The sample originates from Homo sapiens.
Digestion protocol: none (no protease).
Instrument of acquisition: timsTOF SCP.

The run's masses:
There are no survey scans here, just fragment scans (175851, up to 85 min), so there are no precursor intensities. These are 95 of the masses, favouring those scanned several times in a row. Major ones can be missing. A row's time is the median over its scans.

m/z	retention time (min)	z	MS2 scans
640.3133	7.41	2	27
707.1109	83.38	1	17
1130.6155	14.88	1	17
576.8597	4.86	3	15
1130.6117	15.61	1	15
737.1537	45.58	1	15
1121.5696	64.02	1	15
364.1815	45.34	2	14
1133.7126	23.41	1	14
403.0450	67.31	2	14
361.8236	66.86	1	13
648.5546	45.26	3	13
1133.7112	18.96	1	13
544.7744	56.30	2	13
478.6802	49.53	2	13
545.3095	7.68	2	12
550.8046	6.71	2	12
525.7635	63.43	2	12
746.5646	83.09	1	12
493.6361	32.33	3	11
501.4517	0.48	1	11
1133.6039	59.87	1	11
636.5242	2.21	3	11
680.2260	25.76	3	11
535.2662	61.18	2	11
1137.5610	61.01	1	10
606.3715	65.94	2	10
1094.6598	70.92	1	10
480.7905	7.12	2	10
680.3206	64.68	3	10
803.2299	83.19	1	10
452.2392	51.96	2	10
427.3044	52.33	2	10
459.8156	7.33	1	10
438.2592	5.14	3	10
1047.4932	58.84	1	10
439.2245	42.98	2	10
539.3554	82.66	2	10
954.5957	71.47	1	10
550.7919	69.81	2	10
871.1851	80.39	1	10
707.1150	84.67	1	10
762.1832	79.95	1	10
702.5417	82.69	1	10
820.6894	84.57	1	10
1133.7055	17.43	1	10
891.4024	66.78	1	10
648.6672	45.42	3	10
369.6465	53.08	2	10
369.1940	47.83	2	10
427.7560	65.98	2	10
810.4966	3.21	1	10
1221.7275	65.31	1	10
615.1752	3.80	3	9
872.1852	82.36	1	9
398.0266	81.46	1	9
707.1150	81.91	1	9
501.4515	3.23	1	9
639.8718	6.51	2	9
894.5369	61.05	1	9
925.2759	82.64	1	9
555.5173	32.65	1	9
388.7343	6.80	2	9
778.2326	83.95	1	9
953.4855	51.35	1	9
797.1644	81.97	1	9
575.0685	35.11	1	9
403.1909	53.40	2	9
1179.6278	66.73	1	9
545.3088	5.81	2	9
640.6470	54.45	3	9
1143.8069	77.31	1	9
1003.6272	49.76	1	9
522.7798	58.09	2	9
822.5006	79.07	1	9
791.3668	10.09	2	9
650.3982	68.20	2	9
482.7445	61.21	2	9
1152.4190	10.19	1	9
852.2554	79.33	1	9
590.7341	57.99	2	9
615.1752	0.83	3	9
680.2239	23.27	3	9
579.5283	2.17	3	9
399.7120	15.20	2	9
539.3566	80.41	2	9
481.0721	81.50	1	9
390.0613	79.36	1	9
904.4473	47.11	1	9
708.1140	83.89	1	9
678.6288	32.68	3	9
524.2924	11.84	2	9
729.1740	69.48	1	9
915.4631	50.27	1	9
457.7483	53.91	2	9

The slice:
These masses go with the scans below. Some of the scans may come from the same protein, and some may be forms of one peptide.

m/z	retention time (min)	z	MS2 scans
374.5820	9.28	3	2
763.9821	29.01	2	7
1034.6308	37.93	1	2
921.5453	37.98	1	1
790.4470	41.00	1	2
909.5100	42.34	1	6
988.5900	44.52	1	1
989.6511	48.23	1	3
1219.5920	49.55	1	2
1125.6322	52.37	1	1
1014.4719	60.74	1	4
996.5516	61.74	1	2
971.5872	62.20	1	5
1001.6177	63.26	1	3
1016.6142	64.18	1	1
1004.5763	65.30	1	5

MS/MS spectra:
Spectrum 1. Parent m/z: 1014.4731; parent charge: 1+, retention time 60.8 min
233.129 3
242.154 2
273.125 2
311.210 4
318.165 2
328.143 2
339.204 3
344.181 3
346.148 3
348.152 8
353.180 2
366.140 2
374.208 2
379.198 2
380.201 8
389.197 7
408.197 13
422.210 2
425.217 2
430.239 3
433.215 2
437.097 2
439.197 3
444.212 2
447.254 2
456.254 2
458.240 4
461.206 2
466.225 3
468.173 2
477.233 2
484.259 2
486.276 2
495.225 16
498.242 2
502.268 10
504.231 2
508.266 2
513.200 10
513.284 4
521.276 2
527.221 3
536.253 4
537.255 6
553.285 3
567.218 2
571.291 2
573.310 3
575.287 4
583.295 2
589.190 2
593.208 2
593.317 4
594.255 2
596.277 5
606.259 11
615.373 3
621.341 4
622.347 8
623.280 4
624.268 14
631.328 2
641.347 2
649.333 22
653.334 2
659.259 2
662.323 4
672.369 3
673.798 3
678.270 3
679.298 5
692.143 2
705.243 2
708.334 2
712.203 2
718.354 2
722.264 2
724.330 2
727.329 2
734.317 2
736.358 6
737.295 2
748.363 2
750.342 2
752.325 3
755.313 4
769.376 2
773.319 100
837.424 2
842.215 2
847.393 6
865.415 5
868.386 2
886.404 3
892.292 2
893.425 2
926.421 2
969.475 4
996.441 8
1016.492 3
Interpretation: GALPYFSEM (0.99)
From: Integrator complex subunit 11 (INTS11, Q5TA45)
Explained peaks: 242.154 b3 | 311.210 a4 | 339.204 b4 | 366.140 y3 | 374.208 internal LPY | 408.197 internal PYF | 484.259 b5-18 | 495.225 internal PYFS | 502.268 b5 | 513.200 y4 | 521.276 internal LPYF | 527.221 internal YFSE | 621.341 a6 | 624.268 internal PYFSE | 631.328 b6-18 | 649.333 b6 | 718.354 b7-18 | 736.358 b7 | 755.313 y6-18 | 773.319 y6 | 837.424 a8 | 847.393 b8-18 | 865.415 b8 | 868.386 y7-18 | 886.404 y7 | 996.441 precursor-18

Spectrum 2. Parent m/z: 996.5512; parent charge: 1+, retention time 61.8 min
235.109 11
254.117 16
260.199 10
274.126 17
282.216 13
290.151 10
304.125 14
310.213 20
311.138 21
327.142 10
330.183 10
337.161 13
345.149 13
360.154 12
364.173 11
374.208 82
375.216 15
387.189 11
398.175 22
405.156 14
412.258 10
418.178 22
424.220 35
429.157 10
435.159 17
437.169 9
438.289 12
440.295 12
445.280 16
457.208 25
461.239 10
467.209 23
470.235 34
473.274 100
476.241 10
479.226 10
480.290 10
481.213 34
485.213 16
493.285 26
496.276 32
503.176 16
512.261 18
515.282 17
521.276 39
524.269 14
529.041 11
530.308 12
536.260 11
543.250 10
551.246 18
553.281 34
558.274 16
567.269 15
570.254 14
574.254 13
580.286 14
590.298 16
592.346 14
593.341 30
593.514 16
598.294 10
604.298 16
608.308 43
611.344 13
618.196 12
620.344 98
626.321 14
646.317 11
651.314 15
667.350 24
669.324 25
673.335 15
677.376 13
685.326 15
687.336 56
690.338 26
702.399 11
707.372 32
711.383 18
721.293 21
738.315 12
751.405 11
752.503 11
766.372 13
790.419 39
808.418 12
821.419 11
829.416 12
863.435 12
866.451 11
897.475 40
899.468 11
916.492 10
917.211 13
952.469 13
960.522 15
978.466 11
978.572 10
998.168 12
Interpretation: VPIYFSTGL (0.99)
From: Integrator complex subunit 11 (INTS11, Q5TA45)
Explained peaks: 282.216 a3 | 310.213 b3 | 374.208 internal PIY | 375.216 internal PIY isotope | 398.175 internal YFS | 424.220 internal IYF | 445.280 a4 | 473.274 b4 | 521.276 internal PIYF | 524.269 y5 | 592.346 a5 | 608.308 internal PIYFS | 620.344 b5 | 669.324 y6-18 | 687.336 y6 | 707.372 b6 | 790.419 b7-18 | 808.418 b7 | 897.475 y8

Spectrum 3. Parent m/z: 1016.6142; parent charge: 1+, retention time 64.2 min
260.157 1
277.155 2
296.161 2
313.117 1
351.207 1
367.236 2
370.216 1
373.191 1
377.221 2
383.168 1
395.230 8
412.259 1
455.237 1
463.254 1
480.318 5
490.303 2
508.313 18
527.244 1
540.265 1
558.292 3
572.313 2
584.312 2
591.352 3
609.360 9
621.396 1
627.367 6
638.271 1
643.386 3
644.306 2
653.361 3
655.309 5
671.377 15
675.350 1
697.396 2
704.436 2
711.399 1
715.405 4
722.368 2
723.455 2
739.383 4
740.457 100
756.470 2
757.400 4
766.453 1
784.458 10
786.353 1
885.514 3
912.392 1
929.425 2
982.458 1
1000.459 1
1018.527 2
Interpretation: YLPPTVITI (0.99)
From: Autophagy-related protein 2 homolog A (ATG2A, Q2TAZ0)
Explained peaks: 277.155 b2 | 296.161 internal PPT | 395.230 internal PPTV | 508.313 internal PPTVI | 572.313 b5 | 609.360 internal PPTVIT | 643.386 y6 | 653.361 b6-18 | 671.377 b6 | 740.457 y7 | 756.470 a7 | 766.453 b7-18 | 784.458 b7 | 885.514 b8

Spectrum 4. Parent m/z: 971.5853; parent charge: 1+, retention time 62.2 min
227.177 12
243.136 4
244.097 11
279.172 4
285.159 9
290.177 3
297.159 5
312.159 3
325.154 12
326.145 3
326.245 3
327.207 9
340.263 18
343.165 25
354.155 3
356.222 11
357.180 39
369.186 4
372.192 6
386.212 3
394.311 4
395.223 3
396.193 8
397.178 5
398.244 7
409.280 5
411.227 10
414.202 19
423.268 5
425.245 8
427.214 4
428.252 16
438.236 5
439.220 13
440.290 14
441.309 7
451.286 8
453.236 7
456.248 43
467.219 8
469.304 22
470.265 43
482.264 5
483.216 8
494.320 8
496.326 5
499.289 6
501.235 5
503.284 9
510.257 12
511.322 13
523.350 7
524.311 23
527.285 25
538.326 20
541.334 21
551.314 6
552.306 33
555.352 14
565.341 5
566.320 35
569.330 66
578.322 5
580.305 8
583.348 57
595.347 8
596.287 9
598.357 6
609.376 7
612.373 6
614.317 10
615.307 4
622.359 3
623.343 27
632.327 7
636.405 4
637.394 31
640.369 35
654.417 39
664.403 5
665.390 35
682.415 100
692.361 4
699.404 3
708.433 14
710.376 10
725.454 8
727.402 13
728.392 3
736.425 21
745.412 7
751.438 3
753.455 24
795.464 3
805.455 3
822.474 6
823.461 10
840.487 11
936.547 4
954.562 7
Interpretation: LLIENVASL (0.99)
From: Glutathione peroxidase 1 (GPX1, P07203)
Explained peaks: 227.177 b2 | 285.159 internal NVA | 290.177 y3 | 325.154 internal ENV-18 | 340.263 b3 | 343.165 internal ENV | 356.222 internal LIE | 357.180 internal IEN | 372.192 internal NVAS | 414.202 internal ENVA | 441.309 a4 | 456.248 internal IENV | 469.304 b4 | 470.265 internal LIEN | 503.284 y5 | 555.352 a5 | 565.341 b5-18 | 566.320 b5-17 | 583.348 b5 | 614.317 y6-18 | 615.307 y6-17 | 632.327 y6 | 654.417 a6 | 664.403 b6-18 | 665.390 b6-17 | 682.415 b6 | 725.454 a7 | 727.402 y7-18 | 728.392 y7-17 | 736.425 b7-17 | 745.412 y7 | 753.455 b7 | 822.474 b8-18 | 823.461 b8-17 | 840.487 b8 | 954.562 precursor-17

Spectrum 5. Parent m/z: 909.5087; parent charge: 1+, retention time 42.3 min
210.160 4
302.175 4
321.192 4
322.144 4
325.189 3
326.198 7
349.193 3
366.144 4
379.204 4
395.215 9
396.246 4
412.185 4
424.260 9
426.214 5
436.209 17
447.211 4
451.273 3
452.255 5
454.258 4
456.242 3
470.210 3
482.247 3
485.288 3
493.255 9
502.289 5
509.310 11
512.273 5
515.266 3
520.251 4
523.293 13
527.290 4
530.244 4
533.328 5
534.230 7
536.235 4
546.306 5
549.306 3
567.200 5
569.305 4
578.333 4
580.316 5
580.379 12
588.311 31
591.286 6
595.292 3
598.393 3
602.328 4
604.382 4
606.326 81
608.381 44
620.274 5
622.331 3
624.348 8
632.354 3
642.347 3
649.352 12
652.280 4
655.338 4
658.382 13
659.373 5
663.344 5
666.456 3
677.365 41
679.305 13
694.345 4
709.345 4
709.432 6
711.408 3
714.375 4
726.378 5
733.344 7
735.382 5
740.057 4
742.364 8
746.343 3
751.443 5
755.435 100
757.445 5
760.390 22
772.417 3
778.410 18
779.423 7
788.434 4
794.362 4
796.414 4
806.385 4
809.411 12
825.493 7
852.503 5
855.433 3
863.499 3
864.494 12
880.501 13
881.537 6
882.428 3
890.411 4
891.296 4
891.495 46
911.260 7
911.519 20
Interpretation: GPPPSGIATL (0.99)
From: Dynactin subunit 1 (DCTN1, Q14203)
Explained peaks: 321.192 a4 | 349.193 b4 | 379.204 internal PPPS | 436.209 b5 | 452.255 internal PPSGI | 493.255 b6 | 523.293 internal PPSGIA | 527.290 internal PSGIAT | 549.306 internal PPPSGI | 578.333 a7 | 588.311 b7-18 | 606.326 b7 | 658.382 y7 | 659.373 b8-18 | 677.365 b8 | 755.435 y8 | 760.390 b9-18 | 778.410 b9 | 779.423 b9 isotope | 852.503 y9 | 891.495 precursor-18

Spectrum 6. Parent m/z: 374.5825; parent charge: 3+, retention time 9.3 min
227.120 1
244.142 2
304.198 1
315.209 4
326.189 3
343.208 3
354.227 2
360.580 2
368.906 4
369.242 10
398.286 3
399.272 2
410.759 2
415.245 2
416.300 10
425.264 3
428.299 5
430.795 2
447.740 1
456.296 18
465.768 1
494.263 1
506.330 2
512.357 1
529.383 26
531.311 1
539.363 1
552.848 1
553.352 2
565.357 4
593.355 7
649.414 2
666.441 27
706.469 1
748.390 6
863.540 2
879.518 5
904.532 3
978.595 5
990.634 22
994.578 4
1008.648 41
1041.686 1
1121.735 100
Interpretation: SRVLHIRKL (0.35); SRVLHLRKI (0.30); SRVIHIRKL (0.30)
From: Polypyrimidine tract-binding protein 3 (PTBP3, O95758) (or a close relative)
Explained peaks under the best match: 244.142 b2 | 315.209 a3 | 326.189 b3-17 | 343.208 b3 | 368.906 precursor-17^3 | 398.286 y3-18 | 399.272 y3-17 | 416.300 y3 | 428.299 a4 | 456.296 b4 | 512.357 y4-17 | 529.383 y4 | 565.357 a5 | 593.355 b5 | 649.414 y5-17 | 666.441 y5 | 990.634 b8 | 1121.735 precursor

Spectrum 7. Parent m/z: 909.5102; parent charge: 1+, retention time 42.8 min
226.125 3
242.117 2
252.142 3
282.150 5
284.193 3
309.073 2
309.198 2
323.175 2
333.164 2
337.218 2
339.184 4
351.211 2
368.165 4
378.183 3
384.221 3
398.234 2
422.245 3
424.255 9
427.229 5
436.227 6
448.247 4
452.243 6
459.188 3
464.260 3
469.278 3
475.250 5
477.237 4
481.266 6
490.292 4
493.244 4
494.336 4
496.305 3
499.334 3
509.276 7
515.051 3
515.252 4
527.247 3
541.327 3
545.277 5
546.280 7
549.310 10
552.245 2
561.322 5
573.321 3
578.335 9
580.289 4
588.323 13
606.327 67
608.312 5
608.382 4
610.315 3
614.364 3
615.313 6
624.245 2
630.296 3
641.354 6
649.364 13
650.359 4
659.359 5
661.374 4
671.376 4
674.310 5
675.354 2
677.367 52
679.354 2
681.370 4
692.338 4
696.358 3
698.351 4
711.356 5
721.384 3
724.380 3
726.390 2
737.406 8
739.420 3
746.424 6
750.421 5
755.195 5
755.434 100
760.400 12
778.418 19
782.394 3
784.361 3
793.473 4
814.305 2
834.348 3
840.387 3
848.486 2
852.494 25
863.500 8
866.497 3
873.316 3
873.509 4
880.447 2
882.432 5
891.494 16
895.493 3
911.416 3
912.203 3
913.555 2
The same precursor as scan 5 and at about the same time. Shared peaks include scan 5's b6, b7, b8, b9, y8 and y9.
Interpretation: GPPPSGIATL (0.99)
From: Dynactin subunit 1 (DCTN1, Q14203)
Explained peaks: 242.117 internal PSG | 252.142 b3 | 282.150 internal PPS | 436.227 b5 | 493.244 b6 | 549.310 internal PPPSGI | 561.322 y6 | 578.335 a7 | 588.323 b7-18 | 606.327 b7 | 649.364 a8 | 650.359 a8 isotope | 659.359 b8-18 | 677.367 b8 | 750.421 a9 | 755.434 y8 | 760.400 b9-18 | 778.418 b9 | 852.494 y9 | 891.494 precursor-18

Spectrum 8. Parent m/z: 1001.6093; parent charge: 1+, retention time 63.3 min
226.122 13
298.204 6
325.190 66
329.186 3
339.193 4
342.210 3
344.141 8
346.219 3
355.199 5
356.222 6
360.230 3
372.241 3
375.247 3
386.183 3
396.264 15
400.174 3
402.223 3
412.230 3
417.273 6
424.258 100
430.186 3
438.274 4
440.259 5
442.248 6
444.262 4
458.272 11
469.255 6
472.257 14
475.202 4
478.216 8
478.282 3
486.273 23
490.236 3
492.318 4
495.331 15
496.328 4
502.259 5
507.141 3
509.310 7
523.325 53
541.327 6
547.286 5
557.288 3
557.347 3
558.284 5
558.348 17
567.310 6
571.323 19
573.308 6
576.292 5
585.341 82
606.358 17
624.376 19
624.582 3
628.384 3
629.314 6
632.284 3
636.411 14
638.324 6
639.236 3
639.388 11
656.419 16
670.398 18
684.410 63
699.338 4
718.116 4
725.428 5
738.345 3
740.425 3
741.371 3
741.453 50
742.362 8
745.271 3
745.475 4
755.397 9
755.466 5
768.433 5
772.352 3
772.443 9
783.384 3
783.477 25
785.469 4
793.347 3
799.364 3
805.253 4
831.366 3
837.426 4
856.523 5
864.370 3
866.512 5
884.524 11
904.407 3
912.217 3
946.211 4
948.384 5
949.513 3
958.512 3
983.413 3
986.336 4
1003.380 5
Interpretation: FLPQVVVTV (0.99)
From: Autophagy-related protein 2 homolog A (ATG2A, Q2TAZ0)
Explained peaks: 325.190 internal PQV | 417.273 y4 | 424.258 internal PQVV | 438.274 internal LPQV | 458.272 a4 | 486.273 b4 | 523.325 internal PQVVV | 557.347 a5 | 585.341 b5 | 624.376 internal PQVVVT | 656.419 a6 | 684.410 b6 | 741.453 y7 | 783.477 b7 | 856.523 a8 | 866.512 b8-18 | 884.524 b8

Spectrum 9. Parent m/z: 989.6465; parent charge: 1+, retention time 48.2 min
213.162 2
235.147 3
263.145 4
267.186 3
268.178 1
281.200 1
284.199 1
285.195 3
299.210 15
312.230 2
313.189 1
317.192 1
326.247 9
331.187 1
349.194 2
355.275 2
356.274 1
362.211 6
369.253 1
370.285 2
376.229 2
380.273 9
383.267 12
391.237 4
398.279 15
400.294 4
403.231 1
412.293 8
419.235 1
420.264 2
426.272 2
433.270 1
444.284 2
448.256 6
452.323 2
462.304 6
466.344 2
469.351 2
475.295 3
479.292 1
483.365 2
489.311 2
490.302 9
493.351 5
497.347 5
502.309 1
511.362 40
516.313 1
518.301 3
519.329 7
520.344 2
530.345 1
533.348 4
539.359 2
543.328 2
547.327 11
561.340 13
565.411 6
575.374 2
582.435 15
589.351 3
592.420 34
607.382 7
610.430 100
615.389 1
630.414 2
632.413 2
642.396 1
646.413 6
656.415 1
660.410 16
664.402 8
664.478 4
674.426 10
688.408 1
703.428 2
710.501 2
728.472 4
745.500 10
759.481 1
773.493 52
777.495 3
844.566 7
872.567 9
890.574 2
Interpretation: VLLGKVYVV (0.99)
From: Kelch-like protein 24 (KLHL24, Q6TFL4)
Explained peaks: 213.162 b2 | 235.147 internal VY-28 | 263.145 internal VY | 284.199 internal LLG | 285.195 internal GKV | 299.210 internal LGK | 326.247 b3 | 355.275 a4 | 356.274 a4 isotope | 362.211 y3-18 | 383.267 b4 | 391.237 internal KVY | 398.279 internal LGKV | 412.293 internal LLGK | 448.256 internal GKVY | 479.292 y4 | 483.365 a5 | 490.302 internal KVYV | 493.351 b5-18 | 511.362 b5 | 582.435 a6 | 592.420 b6-18 | 607.382 y5 | 610.430 b6 | 664.402 y6 | 745.500 a7 | 773.493 b7 | 777.495 y7 | 844.566 a8 | 872.567 b8 | 890.574 y8

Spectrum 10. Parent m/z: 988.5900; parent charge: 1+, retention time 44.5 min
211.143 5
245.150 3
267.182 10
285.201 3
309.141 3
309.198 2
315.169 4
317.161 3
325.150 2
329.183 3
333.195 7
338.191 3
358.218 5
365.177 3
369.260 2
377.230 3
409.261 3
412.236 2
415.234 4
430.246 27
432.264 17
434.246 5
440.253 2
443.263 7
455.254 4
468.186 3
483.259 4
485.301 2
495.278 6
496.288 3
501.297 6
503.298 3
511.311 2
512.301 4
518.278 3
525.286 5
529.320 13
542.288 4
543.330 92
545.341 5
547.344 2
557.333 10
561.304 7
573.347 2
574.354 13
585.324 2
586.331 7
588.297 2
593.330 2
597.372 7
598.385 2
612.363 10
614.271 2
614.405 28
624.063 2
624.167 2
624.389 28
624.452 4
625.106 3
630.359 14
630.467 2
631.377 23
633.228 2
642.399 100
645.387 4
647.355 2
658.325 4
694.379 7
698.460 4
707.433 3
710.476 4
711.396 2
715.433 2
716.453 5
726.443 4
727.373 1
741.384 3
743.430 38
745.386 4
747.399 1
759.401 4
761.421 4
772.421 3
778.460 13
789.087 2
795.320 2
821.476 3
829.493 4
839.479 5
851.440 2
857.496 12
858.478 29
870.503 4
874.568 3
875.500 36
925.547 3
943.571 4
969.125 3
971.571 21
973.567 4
Interpretation: LPFGKVTNI (0.50); LPFGKVTNL (0.50)
From: Polypyrimidine tract-binding protein 3 (PTBP3, O95758) (or a close relative)
Explained peaks under the best match: 211.143 b2 | 315.169 internal VTN | 329.183 y3-18 | 333.195 internal FGK | 358.218 b3 | 415.234 b4 | 430.246 internal PFGK | 432.264 internal FGKV | 443.263 internal KVTN | 529.320 internal PFGKV | 543.330 b5 | 557.333 y5-17 | 574.354 y5 | 614.405 a6 | 624.389 b6-18 | 630.359 internal PFGKVT | 631.377 y6 | 642.399 b6 | 743.430 b7 | 761.421 y7-17 | 778.460 y7 | 829.493 a8 | 839.479 b8-18 | 857.496 b8 | 858.478 y8-17 | 875.500 y8 | 971.571 precursor-17

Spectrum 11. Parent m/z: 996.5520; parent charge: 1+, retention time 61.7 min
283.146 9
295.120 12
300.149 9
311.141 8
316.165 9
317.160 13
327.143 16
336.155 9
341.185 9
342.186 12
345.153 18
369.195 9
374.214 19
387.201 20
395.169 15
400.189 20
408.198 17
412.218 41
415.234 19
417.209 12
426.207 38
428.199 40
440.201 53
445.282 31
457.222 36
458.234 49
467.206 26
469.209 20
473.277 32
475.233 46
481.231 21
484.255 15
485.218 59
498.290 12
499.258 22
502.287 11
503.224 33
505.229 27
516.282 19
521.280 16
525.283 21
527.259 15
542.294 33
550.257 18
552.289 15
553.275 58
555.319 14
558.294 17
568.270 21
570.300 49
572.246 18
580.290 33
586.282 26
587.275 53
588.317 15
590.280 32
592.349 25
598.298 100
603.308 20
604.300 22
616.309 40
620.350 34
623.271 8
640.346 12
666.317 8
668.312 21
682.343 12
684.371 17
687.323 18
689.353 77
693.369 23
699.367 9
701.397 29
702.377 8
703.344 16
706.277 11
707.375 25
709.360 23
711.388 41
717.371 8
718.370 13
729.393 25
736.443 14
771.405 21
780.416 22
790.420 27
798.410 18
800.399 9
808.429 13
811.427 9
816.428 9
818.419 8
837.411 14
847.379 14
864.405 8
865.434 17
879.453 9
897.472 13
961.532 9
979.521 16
Same precursor as scan 2 and at about the same time. Shared peaks include scan 2's b4, b5, b6, b7, y6 and y8.
Interpretation: VPIYFSTGL (0.90)
From: Integrator complex subunit 11 (INTS11, Q5TA45)
Explained peaks: 445.282 a4 | 473.277 b4 | 592.349 a5 | 620.350 b5 | 687.323 y6 | 689.353 b6-18 | 707.375 b6 | 790.420 b7-18 | 800.399 y7 | 808.429 b7 | 865.434 b8 | 879.453 y8-18 | 897.472 y8 | 979.521 precursor-17

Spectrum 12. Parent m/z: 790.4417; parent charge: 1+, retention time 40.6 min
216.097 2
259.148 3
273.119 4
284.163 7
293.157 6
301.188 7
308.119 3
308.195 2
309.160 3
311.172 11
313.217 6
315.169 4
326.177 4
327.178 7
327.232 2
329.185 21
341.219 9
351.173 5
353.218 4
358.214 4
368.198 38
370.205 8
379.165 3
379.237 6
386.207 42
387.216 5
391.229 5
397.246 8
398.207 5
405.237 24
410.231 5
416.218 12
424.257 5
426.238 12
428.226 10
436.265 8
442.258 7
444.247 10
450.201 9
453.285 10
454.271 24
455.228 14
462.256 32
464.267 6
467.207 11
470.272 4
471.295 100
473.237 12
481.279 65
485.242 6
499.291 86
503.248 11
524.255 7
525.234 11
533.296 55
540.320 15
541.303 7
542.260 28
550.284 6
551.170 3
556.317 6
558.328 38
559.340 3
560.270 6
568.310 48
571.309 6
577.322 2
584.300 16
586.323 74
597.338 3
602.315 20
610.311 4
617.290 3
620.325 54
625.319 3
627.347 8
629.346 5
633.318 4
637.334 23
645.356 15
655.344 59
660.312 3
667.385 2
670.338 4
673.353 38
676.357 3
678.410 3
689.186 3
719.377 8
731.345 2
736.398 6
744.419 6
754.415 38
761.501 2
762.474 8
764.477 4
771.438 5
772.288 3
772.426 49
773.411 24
Interpretation: GLSAGLSSV (0.60); AEKGLSSV (0.35)
From: Fanconi anemia group F protein (FANCF, Q9NPI8), if the peptide is right
Explained peaks under the best match: 216.097 internal SAG | 301.188 a4 | 311.172 b4-18 | 329.185 b4 | 358.214 a5 | 368.198 b5-18 | 386.207 b5 | 387.216 b5 isotope | 405.237 y4 | 444.247 y5-18 | 462.256 y5 | 471.295 a6 | 481.279 b6-18 | 499.291 b6 | 533.296 y6 | 558.328 a7 | 559.340 a7 isotope | 568.310 b7-18 | 586.323 b7 | 602.315 y7-18 | 620.325 y7 | 645.356 a8 | 655.344 b8-18 | 673.353 b8 | 772.426 precursor-18 | 773.411 precursor-17

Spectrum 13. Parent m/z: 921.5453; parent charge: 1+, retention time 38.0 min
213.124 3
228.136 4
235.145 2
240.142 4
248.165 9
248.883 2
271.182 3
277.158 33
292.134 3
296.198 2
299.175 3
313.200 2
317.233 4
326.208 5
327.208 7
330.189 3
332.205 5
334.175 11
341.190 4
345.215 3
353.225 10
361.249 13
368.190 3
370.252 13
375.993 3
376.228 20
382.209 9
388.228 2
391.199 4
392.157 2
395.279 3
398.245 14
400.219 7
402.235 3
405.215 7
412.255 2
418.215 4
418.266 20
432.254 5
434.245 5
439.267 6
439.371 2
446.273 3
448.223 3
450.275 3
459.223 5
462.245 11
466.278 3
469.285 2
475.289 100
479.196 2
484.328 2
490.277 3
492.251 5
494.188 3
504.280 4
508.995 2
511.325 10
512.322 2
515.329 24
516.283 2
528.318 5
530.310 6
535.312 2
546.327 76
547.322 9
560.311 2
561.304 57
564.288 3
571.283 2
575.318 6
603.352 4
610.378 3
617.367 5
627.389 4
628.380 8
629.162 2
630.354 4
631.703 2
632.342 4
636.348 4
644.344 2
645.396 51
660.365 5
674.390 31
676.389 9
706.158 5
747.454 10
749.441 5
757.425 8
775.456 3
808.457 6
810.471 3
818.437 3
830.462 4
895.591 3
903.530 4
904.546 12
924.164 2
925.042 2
Interpretation: IYVAGGLTK (0.99)
From: Kelch-like protein 24 (KLHL24, Q6TFL4)
Explained peaks: 228.136 internal VAG | 248.165 y2 | 277.158 b2 | 299.175 internal AGGL | 334.175 internal YVA | 361.249 y3 | 376.228 b3 | 391.199 internal YVAG | 418.266 y4 | 475.289 y5 | 504.280 b5 | 528.318 y6-18 | 546.327 y6 | 547.322 y6 isotope | 561.304 b6 | 627.389 y7-18 | 628.380 y7-17 | 645.396 y7 | 674.390 b7 | 747.454 a8 | 757.425 b8-18 | 775.456 b8 | 808.457 y8 | 903.530 precursor-18

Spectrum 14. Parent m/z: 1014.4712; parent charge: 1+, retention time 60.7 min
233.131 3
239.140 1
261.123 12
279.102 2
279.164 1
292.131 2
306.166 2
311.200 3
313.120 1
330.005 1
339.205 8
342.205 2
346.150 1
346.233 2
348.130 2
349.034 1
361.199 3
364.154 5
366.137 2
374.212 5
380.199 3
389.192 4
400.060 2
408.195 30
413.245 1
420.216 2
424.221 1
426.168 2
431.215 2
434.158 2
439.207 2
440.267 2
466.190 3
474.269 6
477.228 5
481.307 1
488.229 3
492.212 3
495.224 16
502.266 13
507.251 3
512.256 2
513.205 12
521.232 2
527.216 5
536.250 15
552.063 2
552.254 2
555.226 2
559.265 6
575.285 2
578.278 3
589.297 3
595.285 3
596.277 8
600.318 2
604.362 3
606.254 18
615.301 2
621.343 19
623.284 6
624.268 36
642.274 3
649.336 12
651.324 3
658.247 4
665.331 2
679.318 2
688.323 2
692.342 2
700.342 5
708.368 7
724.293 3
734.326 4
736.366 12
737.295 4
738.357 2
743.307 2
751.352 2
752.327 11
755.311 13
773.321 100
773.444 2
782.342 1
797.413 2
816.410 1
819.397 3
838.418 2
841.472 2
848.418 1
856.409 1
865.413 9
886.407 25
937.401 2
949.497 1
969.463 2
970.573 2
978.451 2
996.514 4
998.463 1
Same precursor as scan 1 and at about the same time. Recurring here: that scan's b5, b6, b7, b8, y3, y4, y6 and y7.
Interpretation: GALPYFSEM (0.99)
From: Integrator complex subunit 11 (INTS11, Q5TA45)
Explained peaks: 279.102 y2 | 339.205 b4 | 348.130 y3-18 | 364.154 internal FSE | 366.137 y3 | 374.212 internal LPY | 408.195 internal PYF | 474.269 a5 | 495.224 internal PYFS | 502.266 b5 | 513.205 y4 | 527.216 internal YFSE | 621.343 a6 | 624.268 internal PYFSE | 649.336 b6 | 708.368 a7 | 736.366 b7 | 755.311 y6-18 | 773.321 y6 | 865.413 b8 | 886.407 y7

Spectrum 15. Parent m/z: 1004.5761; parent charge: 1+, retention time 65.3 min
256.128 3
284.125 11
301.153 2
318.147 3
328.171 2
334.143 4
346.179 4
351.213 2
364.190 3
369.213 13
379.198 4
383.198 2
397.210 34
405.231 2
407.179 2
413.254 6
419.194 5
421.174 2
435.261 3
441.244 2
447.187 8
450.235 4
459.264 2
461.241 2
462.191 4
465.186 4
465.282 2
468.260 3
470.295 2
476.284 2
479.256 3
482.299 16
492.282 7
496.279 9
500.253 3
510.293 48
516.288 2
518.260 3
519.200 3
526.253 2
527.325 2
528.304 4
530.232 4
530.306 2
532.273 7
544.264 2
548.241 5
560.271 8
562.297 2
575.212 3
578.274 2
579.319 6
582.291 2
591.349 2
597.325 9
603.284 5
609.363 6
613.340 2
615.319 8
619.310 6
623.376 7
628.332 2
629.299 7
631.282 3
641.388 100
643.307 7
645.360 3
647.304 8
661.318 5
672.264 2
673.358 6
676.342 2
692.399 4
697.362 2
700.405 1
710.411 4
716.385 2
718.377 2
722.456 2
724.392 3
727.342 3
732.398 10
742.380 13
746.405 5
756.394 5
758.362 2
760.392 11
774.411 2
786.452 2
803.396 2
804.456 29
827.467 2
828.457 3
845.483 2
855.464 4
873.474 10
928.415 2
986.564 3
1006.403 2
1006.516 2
Interpretation: VTYPGELLL (0.95)
From: Costars family protein ABRACL (ABRACL, Q9P1F3)
Explained peaks: 284.125 internal PGE | 318.147 internal YPG | 364.190 b3 | 397.210 internal PGEL | 419.194 internal TYPG | 447.187 internal YPGE | 461.241 b4 | 500.253 b5-18 | 510.293 internal PGELL | 518.260 b5 | 619.310 a6 | 623.376 y6-18 | 629.299 b6-18 | 641.388 y6 | 647.304 b6 | 732.398 a7 | 742.380 b7-18 | 760.392 b7 | 786.452 y7-18 | 804.456 y7 | 845.483 a8 | 855.464 b8-18 | 873.474 b8 | 986.564 precursor-18

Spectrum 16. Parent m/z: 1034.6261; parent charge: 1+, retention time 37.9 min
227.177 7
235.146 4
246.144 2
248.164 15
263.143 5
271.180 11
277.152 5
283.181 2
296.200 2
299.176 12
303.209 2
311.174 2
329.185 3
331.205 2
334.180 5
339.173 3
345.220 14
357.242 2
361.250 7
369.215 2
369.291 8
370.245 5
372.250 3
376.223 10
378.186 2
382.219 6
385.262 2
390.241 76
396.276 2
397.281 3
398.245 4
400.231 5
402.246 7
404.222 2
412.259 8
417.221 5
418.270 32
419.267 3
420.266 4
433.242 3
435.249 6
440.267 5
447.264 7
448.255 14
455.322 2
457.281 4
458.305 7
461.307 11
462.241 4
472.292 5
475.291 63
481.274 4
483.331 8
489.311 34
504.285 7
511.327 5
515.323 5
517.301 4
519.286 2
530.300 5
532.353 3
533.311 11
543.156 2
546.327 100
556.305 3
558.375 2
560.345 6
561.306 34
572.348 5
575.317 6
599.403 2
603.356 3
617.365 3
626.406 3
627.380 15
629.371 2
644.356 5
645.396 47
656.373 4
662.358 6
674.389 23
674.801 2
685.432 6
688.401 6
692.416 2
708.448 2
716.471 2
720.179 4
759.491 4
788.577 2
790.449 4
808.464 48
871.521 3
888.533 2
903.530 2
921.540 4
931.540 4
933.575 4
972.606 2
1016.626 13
Against scan 13, the neutral mass is about 113.08 Da heavier. Recurring here: that scan's y2, y3, y4, y5, y6, y7 and y8. Shifted by that mass: that scan's b2 to 390.241 (b3 here), b3 to 489.311 (b4 here), b5 to 617.365 (b6 here), b6 to 674.389 (b7 here), b8 to 888.533 (b9 here).
Interpretation: LIYVAGGLTK (0.99)
From: Kelch-like protein 24 (KLHL24, Q6TFL4)
Explained peaks: 227.177 b2 | 235.146 internal YV-28 | 248.164 y2 | 263.143 internal YV | 277.152 internal IY | 299.176 internal AGGL | 329.185 internal GGLT | 334.180 internal YVA | 361.250 y3 | 376.223 internal IYV | 390.241 b3 | 418.270 y4 | 419.267 y4 isotope | 447.264 internal IYVA | 457.281 y5-18 | 475.291 y5 | 489.311 b4 | 532.353 a5 | 546.327 y6 | 560.345 b5 | 617.365 b6 | 627.380 y7-18 | 645.396 y7 | 656.373 b7-18 | 674.389 b7 | 790.449 y8-18 | 808.464 y8 | 888.533 b9 | 903.530 y9-18 | 921.540 y9 | 1016.626 precursor-18

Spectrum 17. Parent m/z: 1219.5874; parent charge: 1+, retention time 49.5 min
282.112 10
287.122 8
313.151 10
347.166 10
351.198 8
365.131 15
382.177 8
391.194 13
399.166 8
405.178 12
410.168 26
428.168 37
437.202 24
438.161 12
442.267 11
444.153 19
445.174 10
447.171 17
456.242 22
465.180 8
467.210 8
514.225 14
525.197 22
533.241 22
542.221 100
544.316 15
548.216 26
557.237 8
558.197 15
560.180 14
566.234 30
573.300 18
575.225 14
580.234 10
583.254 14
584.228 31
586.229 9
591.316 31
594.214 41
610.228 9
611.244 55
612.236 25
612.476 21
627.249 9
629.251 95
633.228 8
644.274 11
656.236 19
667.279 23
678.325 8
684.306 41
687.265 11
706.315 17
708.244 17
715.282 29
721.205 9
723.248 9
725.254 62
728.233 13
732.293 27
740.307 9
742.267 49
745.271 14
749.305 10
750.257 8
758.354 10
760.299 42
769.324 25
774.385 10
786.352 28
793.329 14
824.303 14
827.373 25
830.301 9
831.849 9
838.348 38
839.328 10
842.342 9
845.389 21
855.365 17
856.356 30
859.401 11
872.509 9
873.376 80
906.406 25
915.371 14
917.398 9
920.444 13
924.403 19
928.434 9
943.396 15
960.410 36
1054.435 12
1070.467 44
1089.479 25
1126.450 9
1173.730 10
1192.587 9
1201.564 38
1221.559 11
Interpretation: SPDQNSMLSQL (0.99)
From: Histone acetyltransferase p300 (EP300, Q09472)
Explained peaks: 442.267 y4-18 | 445.174 internal DQNS | 514.225 a5 | 525.197 b5-17 | 542.221 b5 | 573.300 y5-18 | 591.316 y5 | 611.244 b6-18 | 612.236 b6-17 | 629.251 b6 | 732.293 a7 | 760.299 b7 | 774.385 y7-18 | 845.389 a8 | 855.365 b8-18 | 856.356 b8-17 | 873.376 b8 | 920.444 y8 | 943.396 b9-17 | 960.410 b9 | 1070.467 b10-18 | 1201.564 precursor-18

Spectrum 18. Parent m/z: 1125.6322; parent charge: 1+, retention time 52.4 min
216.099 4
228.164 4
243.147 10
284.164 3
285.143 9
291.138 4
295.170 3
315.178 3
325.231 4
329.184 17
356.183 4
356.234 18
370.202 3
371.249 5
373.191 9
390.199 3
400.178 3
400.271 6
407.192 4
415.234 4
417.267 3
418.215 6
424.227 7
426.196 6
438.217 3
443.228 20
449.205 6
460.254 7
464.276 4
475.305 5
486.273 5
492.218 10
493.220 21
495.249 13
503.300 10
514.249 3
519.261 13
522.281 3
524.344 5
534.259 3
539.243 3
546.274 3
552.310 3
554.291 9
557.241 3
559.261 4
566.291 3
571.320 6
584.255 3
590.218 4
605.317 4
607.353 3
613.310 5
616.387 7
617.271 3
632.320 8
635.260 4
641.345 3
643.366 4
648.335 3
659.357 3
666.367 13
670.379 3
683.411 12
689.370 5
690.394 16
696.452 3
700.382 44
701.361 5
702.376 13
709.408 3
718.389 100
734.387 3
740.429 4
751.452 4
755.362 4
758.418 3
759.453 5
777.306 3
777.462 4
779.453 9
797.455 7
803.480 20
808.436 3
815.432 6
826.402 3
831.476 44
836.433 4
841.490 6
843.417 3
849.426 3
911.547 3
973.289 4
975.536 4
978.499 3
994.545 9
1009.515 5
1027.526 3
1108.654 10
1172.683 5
Interpretation: SQINKFLYL (0.99)
From: Autophagy-related protein 2 homolog A (ATG2A, Q2TAZ0)
Explained peaks: 216.099 b2 | 295.170 y2 | 329.184 b3 | 356.234 internal INK | 415.234 a4 | 424.227 internal FLY | 426.196 b4-17 | 443.228 b4 | 503.300 internal INKF | 554.291 b5-17 | 571.320 b5 | 683.411 y5 | 690.394 a6 | 700.382 b6-18 | 701.361 b6-17 | 718.389 b6 | 797.455 y6 | 803.480 a7 | 831.476 b7 | 994.545 b8

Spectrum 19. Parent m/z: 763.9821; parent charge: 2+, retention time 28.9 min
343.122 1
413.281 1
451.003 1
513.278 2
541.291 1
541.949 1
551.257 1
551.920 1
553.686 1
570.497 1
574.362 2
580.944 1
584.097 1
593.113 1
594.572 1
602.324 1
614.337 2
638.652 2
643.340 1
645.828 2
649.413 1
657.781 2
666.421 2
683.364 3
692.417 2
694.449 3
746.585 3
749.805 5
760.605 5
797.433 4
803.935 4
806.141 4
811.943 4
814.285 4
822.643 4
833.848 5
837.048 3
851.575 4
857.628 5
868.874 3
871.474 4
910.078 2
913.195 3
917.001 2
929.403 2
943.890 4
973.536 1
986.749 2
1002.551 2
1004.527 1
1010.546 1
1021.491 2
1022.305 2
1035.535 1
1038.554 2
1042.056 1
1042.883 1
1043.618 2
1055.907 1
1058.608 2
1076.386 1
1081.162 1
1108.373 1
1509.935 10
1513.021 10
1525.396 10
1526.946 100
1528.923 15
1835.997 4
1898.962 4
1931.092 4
Interpretation: no reliable match

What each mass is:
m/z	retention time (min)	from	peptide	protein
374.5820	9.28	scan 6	SRVLHIRKL (I or L uncertain)	PTBP3 (or a close relative)
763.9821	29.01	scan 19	unlabelled	-
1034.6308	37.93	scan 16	LIYVAGGLTK	KLHL24
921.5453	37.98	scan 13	IYVAGGLTK	KLHL24
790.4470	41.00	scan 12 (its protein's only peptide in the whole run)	GLSAGLSSV (uncertain)	FANCF, if the peptide is right (rests on one peptide)
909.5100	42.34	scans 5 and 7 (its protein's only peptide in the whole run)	GPPPSGIATL	DCTN1 (rests on one peptide)
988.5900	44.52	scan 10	LPFGKVTNI (I or L uncertain)	PTBP3 (or a close relative)
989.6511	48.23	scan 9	VLLGKVYVV	KLHL24
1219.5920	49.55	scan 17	SPDQNSMLSQL	EP300
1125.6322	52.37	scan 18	SQINKFLYL	ATG2A
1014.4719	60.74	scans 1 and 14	GALPYFSEM	INTS11
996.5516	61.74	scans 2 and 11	VPIYFSTGL	INTS11
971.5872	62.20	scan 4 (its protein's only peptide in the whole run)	LLIENVASL	GPX1 (rests on one peptide)
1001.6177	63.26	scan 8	FLPQVVVTV	ATG2A
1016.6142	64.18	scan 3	YLPPTVITI	ATG2A
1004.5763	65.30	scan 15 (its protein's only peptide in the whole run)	VTYPGELLL	ABRACL (rests on one peptide)

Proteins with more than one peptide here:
- Scans 1, 2, 11 and 14: 2 peptides of Integrator complex subunit 11 (INTS11, Q5TA45). These scans cover residues 75-83 and 263-271 of its 600 residues.
- Scans 3, 8 and 18: 3 peptides of Autophagy-related protein 2 homolog A (ATG2A, Q2TAZ0). These scans cover residues 732-740, 1103-1111 and 1535-1543 of its 1938 residues.
- Scans 6 and 10: 2 peptides of Polypyrimidine tract-binding protein 3 (PTBP3, O95758). These scans cover residues 58-66 and 80-88 of its 552 residues. Each could also come from a close relative.
- Scans 9, 13 and 16: 3 peptides of Kelch-like protein 24 (KLHL24, Q6TFL4). These scans cover residues 404-412 and 503-512 of its 600 residues.